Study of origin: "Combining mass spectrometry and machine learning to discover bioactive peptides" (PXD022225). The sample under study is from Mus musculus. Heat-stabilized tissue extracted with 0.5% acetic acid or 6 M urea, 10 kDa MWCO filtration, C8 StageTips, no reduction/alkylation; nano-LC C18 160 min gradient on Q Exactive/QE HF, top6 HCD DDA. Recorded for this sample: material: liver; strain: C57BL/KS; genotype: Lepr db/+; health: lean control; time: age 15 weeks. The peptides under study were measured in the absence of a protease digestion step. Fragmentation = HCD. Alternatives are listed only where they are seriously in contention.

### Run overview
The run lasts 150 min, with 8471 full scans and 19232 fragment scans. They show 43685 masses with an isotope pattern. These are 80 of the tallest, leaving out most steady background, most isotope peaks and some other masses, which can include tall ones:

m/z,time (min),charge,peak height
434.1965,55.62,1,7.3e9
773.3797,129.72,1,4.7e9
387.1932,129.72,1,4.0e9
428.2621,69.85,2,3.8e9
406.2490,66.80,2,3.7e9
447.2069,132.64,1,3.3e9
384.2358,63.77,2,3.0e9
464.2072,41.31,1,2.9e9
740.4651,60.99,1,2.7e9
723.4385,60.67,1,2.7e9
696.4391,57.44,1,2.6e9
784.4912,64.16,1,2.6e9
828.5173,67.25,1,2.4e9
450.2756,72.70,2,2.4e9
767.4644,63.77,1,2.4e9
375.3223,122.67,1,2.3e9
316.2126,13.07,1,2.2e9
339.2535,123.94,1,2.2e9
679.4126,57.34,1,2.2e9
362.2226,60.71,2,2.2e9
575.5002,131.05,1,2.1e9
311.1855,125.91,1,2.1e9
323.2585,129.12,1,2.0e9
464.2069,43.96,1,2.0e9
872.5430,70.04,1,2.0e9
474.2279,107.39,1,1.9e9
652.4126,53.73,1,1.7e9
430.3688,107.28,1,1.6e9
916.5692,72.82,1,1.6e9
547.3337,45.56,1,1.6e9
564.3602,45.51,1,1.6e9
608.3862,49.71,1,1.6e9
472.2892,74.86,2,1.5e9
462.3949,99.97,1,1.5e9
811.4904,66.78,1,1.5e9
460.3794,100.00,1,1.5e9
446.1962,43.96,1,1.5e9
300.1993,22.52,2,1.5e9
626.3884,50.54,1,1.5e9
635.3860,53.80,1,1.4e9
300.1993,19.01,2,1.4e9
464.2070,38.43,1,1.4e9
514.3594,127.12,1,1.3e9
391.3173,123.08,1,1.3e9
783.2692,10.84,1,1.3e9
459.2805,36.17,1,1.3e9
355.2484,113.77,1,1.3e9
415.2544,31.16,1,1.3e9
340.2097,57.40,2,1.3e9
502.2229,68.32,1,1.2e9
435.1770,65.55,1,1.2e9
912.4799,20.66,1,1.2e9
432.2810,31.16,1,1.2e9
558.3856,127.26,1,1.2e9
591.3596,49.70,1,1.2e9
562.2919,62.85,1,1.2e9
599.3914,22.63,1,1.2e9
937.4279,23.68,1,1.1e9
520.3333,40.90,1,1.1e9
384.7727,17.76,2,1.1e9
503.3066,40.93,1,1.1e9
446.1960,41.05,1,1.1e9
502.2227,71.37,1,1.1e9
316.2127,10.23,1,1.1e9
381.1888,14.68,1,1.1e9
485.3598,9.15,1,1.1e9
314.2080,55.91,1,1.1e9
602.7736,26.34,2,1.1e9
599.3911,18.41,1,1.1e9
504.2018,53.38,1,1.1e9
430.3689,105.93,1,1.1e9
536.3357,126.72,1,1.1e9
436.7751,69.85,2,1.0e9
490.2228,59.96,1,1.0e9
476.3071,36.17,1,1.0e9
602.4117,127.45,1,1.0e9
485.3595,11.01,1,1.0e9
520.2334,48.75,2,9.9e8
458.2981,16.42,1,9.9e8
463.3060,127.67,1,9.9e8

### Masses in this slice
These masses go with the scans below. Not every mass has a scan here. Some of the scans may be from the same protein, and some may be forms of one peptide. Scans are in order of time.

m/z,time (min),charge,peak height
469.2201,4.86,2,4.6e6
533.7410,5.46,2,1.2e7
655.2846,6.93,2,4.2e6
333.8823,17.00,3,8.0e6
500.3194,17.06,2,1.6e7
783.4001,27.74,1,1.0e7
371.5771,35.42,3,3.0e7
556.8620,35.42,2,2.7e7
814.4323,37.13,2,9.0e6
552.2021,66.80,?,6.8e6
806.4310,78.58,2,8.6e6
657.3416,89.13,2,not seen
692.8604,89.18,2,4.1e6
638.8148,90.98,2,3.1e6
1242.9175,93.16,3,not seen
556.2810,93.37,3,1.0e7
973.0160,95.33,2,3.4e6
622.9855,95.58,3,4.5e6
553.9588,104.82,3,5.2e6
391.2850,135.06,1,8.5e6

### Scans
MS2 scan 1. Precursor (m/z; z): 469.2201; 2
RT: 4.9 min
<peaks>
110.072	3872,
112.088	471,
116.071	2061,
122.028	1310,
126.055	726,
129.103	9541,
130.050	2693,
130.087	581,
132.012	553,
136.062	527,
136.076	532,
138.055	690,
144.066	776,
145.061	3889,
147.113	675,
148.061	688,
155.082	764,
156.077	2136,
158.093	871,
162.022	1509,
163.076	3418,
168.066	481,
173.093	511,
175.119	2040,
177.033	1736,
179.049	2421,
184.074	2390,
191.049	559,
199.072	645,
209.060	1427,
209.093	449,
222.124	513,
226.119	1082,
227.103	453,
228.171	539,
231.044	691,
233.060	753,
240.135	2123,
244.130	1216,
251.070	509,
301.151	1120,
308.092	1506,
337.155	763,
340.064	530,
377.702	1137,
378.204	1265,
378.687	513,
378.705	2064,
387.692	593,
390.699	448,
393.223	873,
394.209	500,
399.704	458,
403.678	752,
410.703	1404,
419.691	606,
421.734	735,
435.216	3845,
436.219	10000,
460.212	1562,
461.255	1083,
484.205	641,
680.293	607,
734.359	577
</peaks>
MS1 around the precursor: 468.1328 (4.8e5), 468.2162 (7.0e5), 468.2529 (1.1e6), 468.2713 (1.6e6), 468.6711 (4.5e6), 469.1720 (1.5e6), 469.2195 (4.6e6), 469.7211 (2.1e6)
Interpreted peaks:
122.028	y(1)
209.060	y(2)
337.155	y(3)
436.219	y(4)
680.293	y(6)
191.049	y(2)-H2O
240.135	b(2)-H2O
484.205	b(4)-H2O
399.704	b(7)-H2O++
460.212	parent-H2O++
What it could be:
1. EKEDVKSC: 95%

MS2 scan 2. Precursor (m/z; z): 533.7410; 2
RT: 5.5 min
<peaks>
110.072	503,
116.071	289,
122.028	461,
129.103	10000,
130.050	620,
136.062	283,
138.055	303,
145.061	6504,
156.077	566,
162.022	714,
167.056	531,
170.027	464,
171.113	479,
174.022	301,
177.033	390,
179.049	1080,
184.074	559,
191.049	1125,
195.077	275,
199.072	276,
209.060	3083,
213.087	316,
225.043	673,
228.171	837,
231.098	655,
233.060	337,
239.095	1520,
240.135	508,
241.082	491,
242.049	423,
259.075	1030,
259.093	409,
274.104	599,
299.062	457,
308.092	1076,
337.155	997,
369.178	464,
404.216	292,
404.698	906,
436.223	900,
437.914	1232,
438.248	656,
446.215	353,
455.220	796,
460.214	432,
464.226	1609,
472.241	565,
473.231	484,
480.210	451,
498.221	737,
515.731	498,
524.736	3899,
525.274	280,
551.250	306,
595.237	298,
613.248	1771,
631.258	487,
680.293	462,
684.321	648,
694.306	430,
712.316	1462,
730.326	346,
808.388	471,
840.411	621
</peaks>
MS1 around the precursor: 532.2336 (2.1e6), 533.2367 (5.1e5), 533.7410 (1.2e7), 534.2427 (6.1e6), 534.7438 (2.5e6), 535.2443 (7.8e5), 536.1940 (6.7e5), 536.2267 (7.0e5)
Relative to scan 1, this peptide measures about 129.04 Da heavier. Recurring here: that scan's y(1), y(2), y(3), y(4) and y(6).
Interpreted peaks:
122.028	y(1)
209.060	y(2)
337.155	y(3)
436.223	y(4)
551.250	y(5)
680.293	y(6)
808.388	y(7)
404.698	y(7)++
259.093	b(2)
631.258	b(5)
730.326	b(6)
473.231	b(8)++
191.049	y(2)-H2O
460.214	y(8)-H2O++
241.082	b(2)-H2O
369.178	b(3)-H2O
498.221	b(4)-H2O
613.248	b(5)-H2O
712.316	b(6)-H2O
840.411	b(7)-H2O
464.226	b(8)-H2O++
231.098	a(2)
524.736	parent-H2O++
472.241	int KEDV
What it could be:
1. EEKEDVKSC: 99%

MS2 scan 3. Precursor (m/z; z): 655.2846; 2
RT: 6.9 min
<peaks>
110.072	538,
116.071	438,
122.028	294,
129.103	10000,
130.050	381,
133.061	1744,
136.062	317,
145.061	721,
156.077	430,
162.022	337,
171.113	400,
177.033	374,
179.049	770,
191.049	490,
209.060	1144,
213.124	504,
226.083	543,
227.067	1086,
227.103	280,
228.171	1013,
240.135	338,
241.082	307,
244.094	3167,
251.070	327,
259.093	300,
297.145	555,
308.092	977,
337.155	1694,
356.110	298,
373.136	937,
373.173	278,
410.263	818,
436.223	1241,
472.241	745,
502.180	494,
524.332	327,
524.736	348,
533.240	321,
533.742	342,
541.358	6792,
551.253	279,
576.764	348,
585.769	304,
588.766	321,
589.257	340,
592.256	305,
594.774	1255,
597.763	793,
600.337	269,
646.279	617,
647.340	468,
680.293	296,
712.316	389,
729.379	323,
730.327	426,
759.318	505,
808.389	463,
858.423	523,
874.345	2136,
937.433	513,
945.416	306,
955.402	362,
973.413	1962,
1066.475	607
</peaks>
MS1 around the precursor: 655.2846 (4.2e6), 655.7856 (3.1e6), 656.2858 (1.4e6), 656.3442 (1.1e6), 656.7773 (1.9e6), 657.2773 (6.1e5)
Compared with scan 2, this peptide measures about 243.09 Da heavier. Shared peaks include scan 2's y(1), y(2), y(3), y(4), y(5), y(6) and y(7). Moved by the same mass, divided by the ion's charge: scan 2's b(2) to 502.180 (b(4) here), b(5) to 874.345 (b(7) here), b(6) to 973.413 (b(8) here), b(8)++ to 594.774 (b(10)++ here).
Interpreted peaks:
122.028	y(1)
209.060	y(2)
337.155	y(3)
436.223	y(4)
551.253	y(5)
680.293	y(6)
808.389	y(7)
937.433	y(8)
1066.475	y(9)
533.742	y(9)++
244.094	b(2)
373.136	b(3)
502.180	b(4)
759.318	b(6)
874.345	b(7)
973.413	b(8)
594.774	b(10)++
191.049	y(2)-H2O
533.240	y(5)-H2O
524.736	y(9)-H2O++
588.766	y(10)-H2O++
589.257	y(10)-NH3++
226.083	b(2)-H2O
227.067	b(2)-NH3
356.110	b(3)-NH3
955.402	b(8)-H2O
585.769	b(10)-H2O++
945.416	a(8)
646.279	parent-H2O++
228.171	int VK
241.082	int EE-H2O
259.093	int EE
373.173	int KED
472.241	int KEDV
What it could be:
1. DQEEKEDVKSC: 99%

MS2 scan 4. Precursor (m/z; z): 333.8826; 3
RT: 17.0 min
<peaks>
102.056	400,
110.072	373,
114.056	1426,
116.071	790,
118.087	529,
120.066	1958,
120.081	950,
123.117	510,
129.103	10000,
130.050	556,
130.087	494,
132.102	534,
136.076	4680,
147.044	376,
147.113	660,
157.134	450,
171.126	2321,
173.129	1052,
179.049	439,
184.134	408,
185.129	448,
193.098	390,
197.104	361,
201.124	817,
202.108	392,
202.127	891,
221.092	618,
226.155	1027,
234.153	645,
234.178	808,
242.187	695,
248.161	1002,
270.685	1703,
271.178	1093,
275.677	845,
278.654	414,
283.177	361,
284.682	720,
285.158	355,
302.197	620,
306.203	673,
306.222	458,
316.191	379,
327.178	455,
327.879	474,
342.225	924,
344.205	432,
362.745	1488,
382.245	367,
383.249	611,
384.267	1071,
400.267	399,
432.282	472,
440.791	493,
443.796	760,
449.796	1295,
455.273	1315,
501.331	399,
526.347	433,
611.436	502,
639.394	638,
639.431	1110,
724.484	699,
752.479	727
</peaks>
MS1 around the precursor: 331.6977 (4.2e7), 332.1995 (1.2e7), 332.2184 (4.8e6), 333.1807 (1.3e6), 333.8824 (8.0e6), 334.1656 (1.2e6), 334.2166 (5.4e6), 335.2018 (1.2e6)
Interpreted peaks:
120.066	y(1)
248.161	y(2)
432.282	y(4)
443.796	y(8)++
114.056	b(1)
327.178	b(3)
455.273	b(4)
284.682	b(5)++
639.394	b(6)
752.479	b(7)
440.791	b(8)++
102.056	y(1)-H2O
116.071	y(2)-NH3++
275.677	b(5)-H2O++
724.484	a(7)
327.879	parent-H2O+++
342.225	int GRK
What it could be:
1. (ac)-AGRKLALKT: 99%

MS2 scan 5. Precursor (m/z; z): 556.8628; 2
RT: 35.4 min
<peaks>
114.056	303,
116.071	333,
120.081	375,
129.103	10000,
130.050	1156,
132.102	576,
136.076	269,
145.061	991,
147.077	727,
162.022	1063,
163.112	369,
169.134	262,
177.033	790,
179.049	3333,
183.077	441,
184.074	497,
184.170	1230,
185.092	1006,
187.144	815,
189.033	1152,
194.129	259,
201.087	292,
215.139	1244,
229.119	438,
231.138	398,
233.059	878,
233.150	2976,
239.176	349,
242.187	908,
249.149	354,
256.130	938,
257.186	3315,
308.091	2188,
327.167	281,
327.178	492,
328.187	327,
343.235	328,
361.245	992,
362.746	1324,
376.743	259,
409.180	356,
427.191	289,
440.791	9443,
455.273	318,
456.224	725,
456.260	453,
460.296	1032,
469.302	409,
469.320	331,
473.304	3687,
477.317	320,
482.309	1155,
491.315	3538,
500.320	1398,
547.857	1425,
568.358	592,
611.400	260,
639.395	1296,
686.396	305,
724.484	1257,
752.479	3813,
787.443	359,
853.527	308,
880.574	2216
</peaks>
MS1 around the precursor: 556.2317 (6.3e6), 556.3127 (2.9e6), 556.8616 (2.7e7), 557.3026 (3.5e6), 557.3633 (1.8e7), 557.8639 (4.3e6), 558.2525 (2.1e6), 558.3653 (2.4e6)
Against scan 4, this peptide measures about 113.09 Da heavier. Shared peaks include scan 4's b(1), b(3), b(4), b(6), b(7) and b(8)++. Moved by the same mass: scan 4's y(1) to 233.150 (y(2) here), y(2) to 361.245 (y(3) here).
Interpreted peaks:
132.102	y(1)
233.150	y(2)
361.245	y(3)
114.056	b(1)
327.178	b(3)
455.273	b(4)
568.358	b(5)
639.395	b(6)
752.479	b(7)
376.743	b(7)++
880.574	b(8)
440.791	b(8)++
491.315	b(9)++
215.139	y(2)-H2O
343.235	y(3)-H2O
482.309	b(9)-H2O++
611.400	a(6)
724.484	a(7)
547.857	parent-H2O++
What it could be:
1. (ac)-AGRKLALKTI: 99%

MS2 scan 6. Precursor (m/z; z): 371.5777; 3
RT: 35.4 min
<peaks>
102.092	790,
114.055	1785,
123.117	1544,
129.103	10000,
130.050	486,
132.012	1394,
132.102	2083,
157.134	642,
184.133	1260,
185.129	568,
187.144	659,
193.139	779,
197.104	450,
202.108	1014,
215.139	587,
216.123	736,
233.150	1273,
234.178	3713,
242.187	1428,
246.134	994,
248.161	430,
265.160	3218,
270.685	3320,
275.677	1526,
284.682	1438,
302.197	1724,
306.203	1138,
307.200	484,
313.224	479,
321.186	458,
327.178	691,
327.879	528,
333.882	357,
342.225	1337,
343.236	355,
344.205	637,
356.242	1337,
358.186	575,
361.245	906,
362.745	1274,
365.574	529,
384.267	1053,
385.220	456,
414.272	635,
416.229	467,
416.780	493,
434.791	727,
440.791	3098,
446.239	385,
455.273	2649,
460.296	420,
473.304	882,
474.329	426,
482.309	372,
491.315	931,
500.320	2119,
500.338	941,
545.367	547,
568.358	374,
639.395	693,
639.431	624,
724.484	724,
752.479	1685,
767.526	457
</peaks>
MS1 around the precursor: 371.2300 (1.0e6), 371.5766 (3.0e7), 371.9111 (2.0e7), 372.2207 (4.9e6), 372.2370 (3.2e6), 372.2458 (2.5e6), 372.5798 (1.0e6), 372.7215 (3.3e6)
Same neutral mass as scan 5, in a different charge state and at about the same time. Recurring here: scan 5's b(5), b(6), b(7), b(8)++, b(9)++, y(1), y(2) and y(3).
Interpreted peaks:
132.102	y(1)
233.150	y(2)
361.245	y(3)
474.329	y(4)
545.367	y(5)
500.338	y(9)++
114.055	b(1)
327.178	b(3)
455.273	b(4)
568.358	b(5)
284.682	b(5)++
639.395	b(6)
752.479	b(7)
440.791	b(8)++
491.315	b(9)++
215.139	y(2)-H2O
343.236	y(3)-H2O
275.677	b(5)-H2O++
482.309	b(9)-H2O++
724.484	a(7)
365.574	parent-H2O+++
313.224	int KLA
342.225	int GRK
414.272	int ALKT
What it could be:
1. (ac)-AGRKLALKTI: 99%

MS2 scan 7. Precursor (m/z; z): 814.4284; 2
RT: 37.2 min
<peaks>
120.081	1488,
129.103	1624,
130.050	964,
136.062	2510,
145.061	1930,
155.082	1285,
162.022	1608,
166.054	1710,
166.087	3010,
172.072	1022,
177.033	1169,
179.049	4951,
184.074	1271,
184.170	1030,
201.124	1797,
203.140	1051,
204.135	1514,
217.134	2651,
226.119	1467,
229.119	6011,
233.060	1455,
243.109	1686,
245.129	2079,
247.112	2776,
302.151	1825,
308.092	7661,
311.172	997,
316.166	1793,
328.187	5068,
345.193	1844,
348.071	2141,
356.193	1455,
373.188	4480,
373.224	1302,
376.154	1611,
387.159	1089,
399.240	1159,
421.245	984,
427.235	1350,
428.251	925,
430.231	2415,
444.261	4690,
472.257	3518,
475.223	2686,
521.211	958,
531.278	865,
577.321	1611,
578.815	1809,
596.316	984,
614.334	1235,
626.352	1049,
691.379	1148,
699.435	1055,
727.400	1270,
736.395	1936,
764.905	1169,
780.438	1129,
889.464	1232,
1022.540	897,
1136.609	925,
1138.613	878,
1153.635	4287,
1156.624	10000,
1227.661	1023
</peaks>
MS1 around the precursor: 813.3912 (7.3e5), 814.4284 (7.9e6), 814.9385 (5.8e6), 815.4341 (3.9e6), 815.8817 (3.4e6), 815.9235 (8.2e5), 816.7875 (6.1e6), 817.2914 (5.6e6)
Interpreted peaks:
203.140	y(2)
1153.635	y(11)
577.321	y(11)++
229.119	b(2)
328.187	b(3)
475.223	b(4)
356.193	y(4)-H2O
1136.609	y(11)-NH3
201.124	a(2)
What it could be:
1. VEVM(ox)PQNQKAIGNAL: 90%

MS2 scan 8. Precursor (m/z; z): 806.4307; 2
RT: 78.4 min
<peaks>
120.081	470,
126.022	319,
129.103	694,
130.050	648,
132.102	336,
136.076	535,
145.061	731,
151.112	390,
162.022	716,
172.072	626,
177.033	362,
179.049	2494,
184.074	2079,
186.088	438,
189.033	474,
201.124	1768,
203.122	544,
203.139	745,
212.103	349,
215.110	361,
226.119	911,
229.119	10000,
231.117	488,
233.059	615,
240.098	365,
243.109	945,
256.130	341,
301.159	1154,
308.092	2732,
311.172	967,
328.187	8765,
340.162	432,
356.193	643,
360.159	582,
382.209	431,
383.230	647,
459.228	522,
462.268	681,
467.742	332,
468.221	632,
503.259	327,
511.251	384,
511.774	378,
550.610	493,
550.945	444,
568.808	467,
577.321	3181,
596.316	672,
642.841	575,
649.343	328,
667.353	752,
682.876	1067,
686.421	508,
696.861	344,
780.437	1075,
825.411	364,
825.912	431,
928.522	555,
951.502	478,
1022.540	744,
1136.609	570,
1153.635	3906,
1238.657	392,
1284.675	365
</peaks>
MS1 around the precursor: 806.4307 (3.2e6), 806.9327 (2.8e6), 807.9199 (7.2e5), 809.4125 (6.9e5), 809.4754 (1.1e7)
Relative to scan 7, the neutral mass is about 16.00 Da lighter. Recurring here: that scan's b(2), b(3), y(2), y(11) and y(11)++. Shifted by that mass: that scan's b(4) to 459.228.
Interpreted peaks:
132.102	y(1)
203.139	y(2)
686.421	y(7)
928.522	y(9)
1153.635	y(11)
577.321	y(11)++
1284.675	y(12)
642.841	y(12)++
229.119	b(2)
328.187	b(3)
459.228	b(4)
1238.657	b(11)
356.193	y(4)-H2O
1136.609	y(11)-NH3
568.808	y(11)-NH3++
201.124	a(2)
172.072	int GN
186.088	int NA
203.122	int VM-CO
226.119	int PQ
231.117	int VM
243.109	int QN
340.162	int PQN
360.159	int EVM
468.221	int PQNQ
596.316	int PQNQK
667.353	int PQNQKA
What it could be:
1. VEVMPQNQKAIGNAL: 99%

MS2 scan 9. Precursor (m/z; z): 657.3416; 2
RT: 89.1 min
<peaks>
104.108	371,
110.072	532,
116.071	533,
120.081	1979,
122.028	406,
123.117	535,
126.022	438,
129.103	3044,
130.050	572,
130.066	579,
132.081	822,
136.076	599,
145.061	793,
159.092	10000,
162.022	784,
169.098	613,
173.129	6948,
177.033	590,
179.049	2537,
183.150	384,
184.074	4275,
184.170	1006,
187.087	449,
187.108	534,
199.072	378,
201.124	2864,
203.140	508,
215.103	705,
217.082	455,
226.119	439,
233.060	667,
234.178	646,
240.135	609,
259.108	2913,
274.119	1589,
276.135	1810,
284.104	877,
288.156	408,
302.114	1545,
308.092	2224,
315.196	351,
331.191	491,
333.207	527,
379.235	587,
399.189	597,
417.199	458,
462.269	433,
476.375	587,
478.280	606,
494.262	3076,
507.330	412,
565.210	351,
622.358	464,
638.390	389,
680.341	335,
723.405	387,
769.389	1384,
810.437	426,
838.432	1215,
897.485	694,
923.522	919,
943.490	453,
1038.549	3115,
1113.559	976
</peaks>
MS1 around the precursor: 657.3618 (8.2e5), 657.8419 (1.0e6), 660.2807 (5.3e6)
Interpreted peaks:
276.135	y(2)
769.389	y(7)
897.485	y(8)
1113.559	y(10)
201.124	b(2)
288.156	b(3)
417.199	b(4)
810.437	b(8)
923.522	b(9)
462.269	b(9)++
1038.549	b(10)
399.189	b(4)-H2O
173.129	a(2)
169.098	int PA
199.072	int SE-H2O
217.082	int SE
274.119	int DW-CO
302.114	int DW
379.235	int PPAI
494.262	int PPAID
680.341	int PPAIDW
159.092	imm(W)
What it could be:
1. SLSEKPPAIDWA: 99%

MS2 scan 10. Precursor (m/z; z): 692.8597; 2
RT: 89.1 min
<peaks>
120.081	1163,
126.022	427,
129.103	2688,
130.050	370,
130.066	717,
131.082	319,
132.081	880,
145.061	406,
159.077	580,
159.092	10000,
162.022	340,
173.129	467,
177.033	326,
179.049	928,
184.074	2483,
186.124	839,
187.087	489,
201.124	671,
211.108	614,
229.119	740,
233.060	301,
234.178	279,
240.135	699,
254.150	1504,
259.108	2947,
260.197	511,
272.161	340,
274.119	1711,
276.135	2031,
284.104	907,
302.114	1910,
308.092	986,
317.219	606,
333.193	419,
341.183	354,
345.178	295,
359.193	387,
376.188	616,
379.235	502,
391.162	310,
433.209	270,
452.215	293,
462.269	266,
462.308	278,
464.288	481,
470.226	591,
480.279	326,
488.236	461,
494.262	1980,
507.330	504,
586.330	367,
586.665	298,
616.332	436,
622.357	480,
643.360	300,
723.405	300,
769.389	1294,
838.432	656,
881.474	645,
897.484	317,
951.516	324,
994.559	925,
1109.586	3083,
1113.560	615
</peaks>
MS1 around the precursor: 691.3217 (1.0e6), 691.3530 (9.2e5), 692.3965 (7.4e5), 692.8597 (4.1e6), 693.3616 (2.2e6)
Relative to scan 9, this peptide measures about 71.04 Da heavier. The peaks in common include that scan's y(2), y(7), y(8) and y(10). Shifted by that mass: scan 9's b(2) to 272.161 (b(3) here), b(3) to 359.193 (b(4) here), b(4) to 488.236 (b(5) here), b(8) to 881.474 (b(9) here), b(9) to 994.559 (b(10) here).
Interpreted peaks:
276.135	y(2)
391.162	y(3)
769.389	y(7)
897.484	y(8)
1113.560	y(10)
159.077	b(2)
272.161	b(3)
359.193	b(4)
488.236	b(5)
616.332	b(6)
881.474	b(9)
994.559	b(10)
1109.586	b(11)
254.150	b(3)-H2O
341.183	b(4)-H2O
470.226	b(5)-H2O
131.082	a(2)
173.129	int SL-CO
201.124	int SL
229.119	int ID
274.119	int DW-CO
302.114	int DW
345.178	int SEK
379.235	int PPAI
494.262	int PPAID
159.092	imm(W)
What it could be:
1. ASLSEKPPAIDWA: 99%

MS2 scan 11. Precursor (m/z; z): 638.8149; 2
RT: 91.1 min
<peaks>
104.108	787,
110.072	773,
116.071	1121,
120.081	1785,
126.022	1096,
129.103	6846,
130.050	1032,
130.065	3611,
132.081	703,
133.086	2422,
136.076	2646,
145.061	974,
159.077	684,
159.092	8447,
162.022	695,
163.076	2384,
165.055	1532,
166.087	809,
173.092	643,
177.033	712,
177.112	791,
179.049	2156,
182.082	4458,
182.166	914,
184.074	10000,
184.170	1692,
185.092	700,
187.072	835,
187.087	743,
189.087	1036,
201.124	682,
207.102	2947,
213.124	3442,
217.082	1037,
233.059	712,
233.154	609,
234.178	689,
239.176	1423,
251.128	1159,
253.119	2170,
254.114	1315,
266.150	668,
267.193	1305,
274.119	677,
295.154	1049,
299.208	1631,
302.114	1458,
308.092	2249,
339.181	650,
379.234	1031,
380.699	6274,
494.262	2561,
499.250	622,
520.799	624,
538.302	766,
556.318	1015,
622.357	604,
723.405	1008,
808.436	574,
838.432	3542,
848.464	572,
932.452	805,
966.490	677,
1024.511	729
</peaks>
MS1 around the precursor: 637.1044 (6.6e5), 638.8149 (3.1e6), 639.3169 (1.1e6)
Interpreted peaks:
182.082	y(1)
253.119	y(2)
932.452	y(8)
217.082	b(2)
723.405	b(7)
838.432	b(8)
1024.511	b(9)
189.087	a(2)
266.150	int PPA
379.234	int PPAI
494.262	int PPAID
136.076	imm(Y)
159.092	imm(W)
What it could be:
1. SEKPPAIDWAY: 99%

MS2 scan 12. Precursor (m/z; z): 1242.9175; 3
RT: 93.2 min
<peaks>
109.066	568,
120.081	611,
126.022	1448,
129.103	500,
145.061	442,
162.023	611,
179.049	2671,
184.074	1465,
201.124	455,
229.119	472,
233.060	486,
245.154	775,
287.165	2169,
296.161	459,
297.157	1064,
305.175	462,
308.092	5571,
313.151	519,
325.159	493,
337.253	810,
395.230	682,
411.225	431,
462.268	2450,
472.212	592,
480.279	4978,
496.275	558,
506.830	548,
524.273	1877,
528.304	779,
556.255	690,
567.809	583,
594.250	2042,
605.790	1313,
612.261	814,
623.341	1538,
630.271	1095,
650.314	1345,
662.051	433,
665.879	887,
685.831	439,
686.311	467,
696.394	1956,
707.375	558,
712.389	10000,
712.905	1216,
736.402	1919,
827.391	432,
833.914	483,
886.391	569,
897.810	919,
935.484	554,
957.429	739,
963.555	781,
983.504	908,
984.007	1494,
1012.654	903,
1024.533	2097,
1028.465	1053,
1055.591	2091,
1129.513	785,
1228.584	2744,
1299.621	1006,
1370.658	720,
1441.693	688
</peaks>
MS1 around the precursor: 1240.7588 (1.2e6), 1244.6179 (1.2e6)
Interpreted peaks: no ion series assigned
What it could be: unassigned

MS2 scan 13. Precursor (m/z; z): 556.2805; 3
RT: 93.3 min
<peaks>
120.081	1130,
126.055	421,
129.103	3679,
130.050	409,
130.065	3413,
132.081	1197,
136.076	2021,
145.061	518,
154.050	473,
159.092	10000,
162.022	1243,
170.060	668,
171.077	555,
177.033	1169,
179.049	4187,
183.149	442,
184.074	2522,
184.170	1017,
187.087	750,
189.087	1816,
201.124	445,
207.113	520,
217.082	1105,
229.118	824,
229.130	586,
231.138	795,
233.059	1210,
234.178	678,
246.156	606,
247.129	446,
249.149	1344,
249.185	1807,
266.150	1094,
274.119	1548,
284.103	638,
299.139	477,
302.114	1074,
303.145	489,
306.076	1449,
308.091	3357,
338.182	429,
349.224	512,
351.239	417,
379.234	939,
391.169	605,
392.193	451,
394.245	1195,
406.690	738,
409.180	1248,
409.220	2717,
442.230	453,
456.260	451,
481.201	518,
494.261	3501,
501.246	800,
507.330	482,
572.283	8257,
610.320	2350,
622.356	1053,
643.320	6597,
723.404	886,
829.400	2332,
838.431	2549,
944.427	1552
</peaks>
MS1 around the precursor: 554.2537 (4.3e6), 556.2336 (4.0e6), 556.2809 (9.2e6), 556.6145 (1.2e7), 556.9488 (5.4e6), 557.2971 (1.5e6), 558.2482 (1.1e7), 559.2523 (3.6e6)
Against scan 11, the neutral mass is about 390.20 Da heavier. The peaks in common include scan 11's b(2), b(7) and b(8). Moved by the same mass: scan 11's y(1) to 572.283 (y(4) here), y(2) to 643.320 (y(5) here).
Interpreted peaks:
246.156	y(2)
409.220	y(3)
572.283	y(4)
643.320	y(5)
829.400	y(6)
944.427	y(7)
217.082	b(2)
442.230	b(4)
610.320	b(6)
723.404	b(7)
838.431	b(8)
229.130	y(2)-NH3
392.193	y(3)-NH3
406.690	y(6)-NH3++
189.087	a(2)
201.124	int ID-CO
229.118	int ID
266.150	int PPA
274.119	int DW-CO
302.114	int DW
379.234	int PPAI
394.245	int KPPA
494.261	int PPAID
136.076	imm(Y)
159.092	imm(W)
What it could be:
1. SEKPPAIDWAYYRA: 99%

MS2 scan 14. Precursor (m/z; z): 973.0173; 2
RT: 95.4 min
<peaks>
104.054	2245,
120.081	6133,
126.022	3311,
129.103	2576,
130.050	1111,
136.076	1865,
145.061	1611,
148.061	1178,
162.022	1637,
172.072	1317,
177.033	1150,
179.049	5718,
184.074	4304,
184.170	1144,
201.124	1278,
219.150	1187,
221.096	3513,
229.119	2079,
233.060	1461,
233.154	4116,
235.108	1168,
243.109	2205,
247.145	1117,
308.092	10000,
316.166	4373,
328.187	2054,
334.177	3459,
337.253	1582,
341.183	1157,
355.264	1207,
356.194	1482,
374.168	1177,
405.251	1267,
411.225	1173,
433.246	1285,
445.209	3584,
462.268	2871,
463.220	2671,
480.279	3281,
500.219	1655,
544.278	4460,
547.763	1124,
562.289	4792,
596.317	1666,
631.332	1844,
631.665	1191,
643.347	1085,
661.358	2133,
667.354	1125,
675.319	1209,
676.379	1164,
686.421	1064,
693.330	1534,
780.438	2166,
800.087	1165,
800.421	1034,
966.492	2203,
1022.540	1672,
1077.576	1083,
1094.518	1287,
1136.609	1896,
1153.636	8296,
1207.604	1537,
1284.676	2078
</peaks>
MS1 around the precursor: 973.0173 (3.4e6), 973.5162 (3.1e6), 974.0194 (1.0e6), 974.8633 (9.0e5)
Relative to scan 8, this peptide measures about 333.17 Da heavier. Recurring here: that scan's y(7), y(11) and y(12). Shifted by that mass: scan 8's b(2) to 562.289 (b(5) here), b(3) to 661.358 (b(6) here).
Interpreted peaks:
686.421	y(7)
1153.636	y(11)
1284.676	y(12)
334.177	b(3)
433.246	b(4)
562.289	b(5)
661.358	b(6)
356.194	y(4)-H2O
1136.609	y(11)-NH3
316.166	b(3)-H2O
544.278	b(5)-H2O
643.347	b(6)-H2O
405.251	a(4)
243.109	int GNA
328.187	int VEV
463.220	int SFVE
596.317	int PQNQK
667.354	int PQNQKA
104.054	imm(M)
120.081	imm(F)
What it could be:
1. VSFVEVMPQNQKAIGNAL: 90%

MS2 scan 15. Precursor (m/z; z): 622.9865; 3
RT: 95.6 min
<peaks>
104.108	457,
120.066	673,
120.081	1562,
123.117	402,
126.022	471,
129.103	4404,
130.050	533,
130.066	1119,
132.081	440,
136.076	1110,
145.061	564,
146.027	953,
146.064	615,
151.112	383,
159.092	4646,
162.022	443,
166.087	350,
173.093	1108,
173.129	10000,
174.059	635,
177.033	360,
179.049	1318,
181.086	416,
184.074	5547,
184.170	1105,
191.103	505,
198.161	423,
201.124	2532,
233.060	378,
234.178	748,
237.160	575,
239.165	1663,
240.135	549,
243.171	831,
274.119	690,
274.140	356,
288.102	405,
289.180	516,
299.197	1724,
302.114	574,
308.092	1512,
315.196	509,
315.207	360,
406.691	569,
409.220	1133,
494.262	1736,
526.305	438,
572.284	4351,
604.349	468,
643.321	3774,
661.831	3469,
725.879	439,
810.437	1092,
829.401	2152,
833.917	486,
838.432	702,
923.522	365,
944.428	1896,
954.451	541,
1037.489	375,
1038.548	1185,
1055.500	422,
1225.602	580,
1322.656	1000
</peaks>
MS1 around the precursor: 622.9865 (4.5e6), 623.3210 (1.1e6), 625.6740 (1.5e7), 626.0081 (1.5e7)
Relative to scan 13, the neutral mass is about 200.12 Da heavier. Shared peaks include scan 13's y(3), y(4), y(5), y(6) and y(7). Shifted by that mass: scan 13's b(6) to 810.437 (b(8) here), b(7) to 923.522 (b(9) here), b(8) to 1038.548 (b(10) here).
Interpreted peaks:
409.220	y(3)
572.284	y(4)
643.321	y(5)
829.401	y(6)
944.428	y(7)
1225.602	y(10)
1322.656	y(11)
661.831	y(11)++
725.879	y(12)++
833.917	y(14)++
201.124	b(2)
810.437	b(8)
923.522	b(9)
1038.548	b(10)
406.691	y(6)-NH3++
173.129	a(2)
274.119	int DW-CO
302.114	int DW
494.262	int PPAID
136.076	imm(Y)
159.092	imm(W)
What it could be:
1. SLSEKPPAIDWAYYRA: 99%

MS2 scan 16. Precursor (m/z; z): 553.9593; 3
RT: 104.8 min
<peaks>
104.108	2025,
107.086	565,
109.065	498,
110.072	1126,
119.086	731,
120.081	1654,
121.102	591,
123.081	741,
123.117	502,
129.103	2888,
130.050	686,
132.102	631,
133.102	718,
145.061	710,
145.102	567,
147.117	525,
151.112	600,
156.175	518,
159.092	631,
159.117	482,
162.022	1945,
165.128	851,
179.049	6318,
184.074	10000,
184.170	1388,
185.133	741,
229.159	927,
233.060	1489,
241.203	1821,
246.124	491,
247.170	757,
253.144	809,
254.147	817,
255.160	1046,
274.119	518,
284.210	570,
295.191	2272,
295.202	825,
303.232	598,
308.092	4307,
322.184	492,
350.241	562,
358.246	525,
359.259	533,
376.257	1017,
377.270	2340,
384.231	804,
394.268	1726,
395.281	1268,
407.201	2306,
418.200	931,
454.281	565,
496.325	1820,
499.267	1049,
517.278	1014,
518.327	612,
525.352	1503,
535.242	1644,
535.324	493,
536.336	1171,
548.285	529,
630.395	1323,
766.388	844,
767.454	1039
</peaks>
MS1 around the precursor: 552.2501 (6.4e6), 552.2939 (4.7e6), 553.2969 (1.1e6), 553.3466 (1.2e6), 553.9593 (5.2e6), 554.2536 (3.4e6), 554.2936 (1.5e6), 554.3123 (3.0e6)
Interpreted peaks:
132.102	y(1)
630.395	y(6)
767.454	y(7)
384.231	y(7)++
766.388	y(13)++
548.285	parent-NH3+++
110.072	imm(H)
120.081	imm(F)
159.092	imm(W)
What it could be:
1. KSWNETFHARLASL: 90%

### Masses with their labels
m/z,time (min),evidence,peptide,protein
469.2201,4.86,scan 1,EKEDVKSC,Atp5pd
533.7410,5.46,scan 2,EEKEDVKSC,Atp5pd
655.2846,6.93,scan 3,DQEEKEDVKSC,Atp5pd
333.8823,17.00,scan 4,(ac)-AGRKLALKT,Atp5pd
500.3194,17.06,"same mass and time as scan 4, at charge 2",(ac)-AGRKLALKT,Atp5pd
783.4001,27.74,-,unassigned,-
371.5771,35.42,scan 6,(ac)-AGRKLALKTI,Atp5pd
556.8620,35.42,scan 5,(ac)-AGRKLALKTI,Atp5pd
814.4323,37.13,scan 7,VEVM(ox)PQNQKAIGNAL,Atp5pd
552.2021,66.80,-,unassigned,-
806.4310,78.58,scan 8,VEVMPQNQKAIGNAL,Atp5pd
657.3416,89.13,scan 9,SLSEKPPAIDWA,Atp5pd
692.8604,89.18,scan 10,ASLSEKPPAIDWA,Atp5pd
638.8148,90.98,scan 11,SEKPPAIDWAY,Atp5pd
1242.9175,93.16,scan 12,unassigned,-
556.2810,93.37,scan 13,SEKPPAIDWAYYRA,Atp5pd
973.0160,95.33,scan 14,VSFVEVMPQNQKAIGNAL,Atp5pd
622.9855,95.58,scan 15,SLSEKPPAIDWAYYRA,Atp5pd
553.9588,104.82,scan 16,KSWNETFHARLASL,Atp5pd
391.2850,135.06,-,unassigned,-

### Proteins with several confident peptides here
- Scans 1, 2, 3, 4, 5, 6, 7, 8, 9, 10, 11, 13, 14, 15 and 16: 13 peptides of ATP synthase peripheral stalk subunit d, mitochondrial (Atp5pd, Q9DCX2). These scans cover residues 2-11, 14-59 and 91-101 of its 161 residues.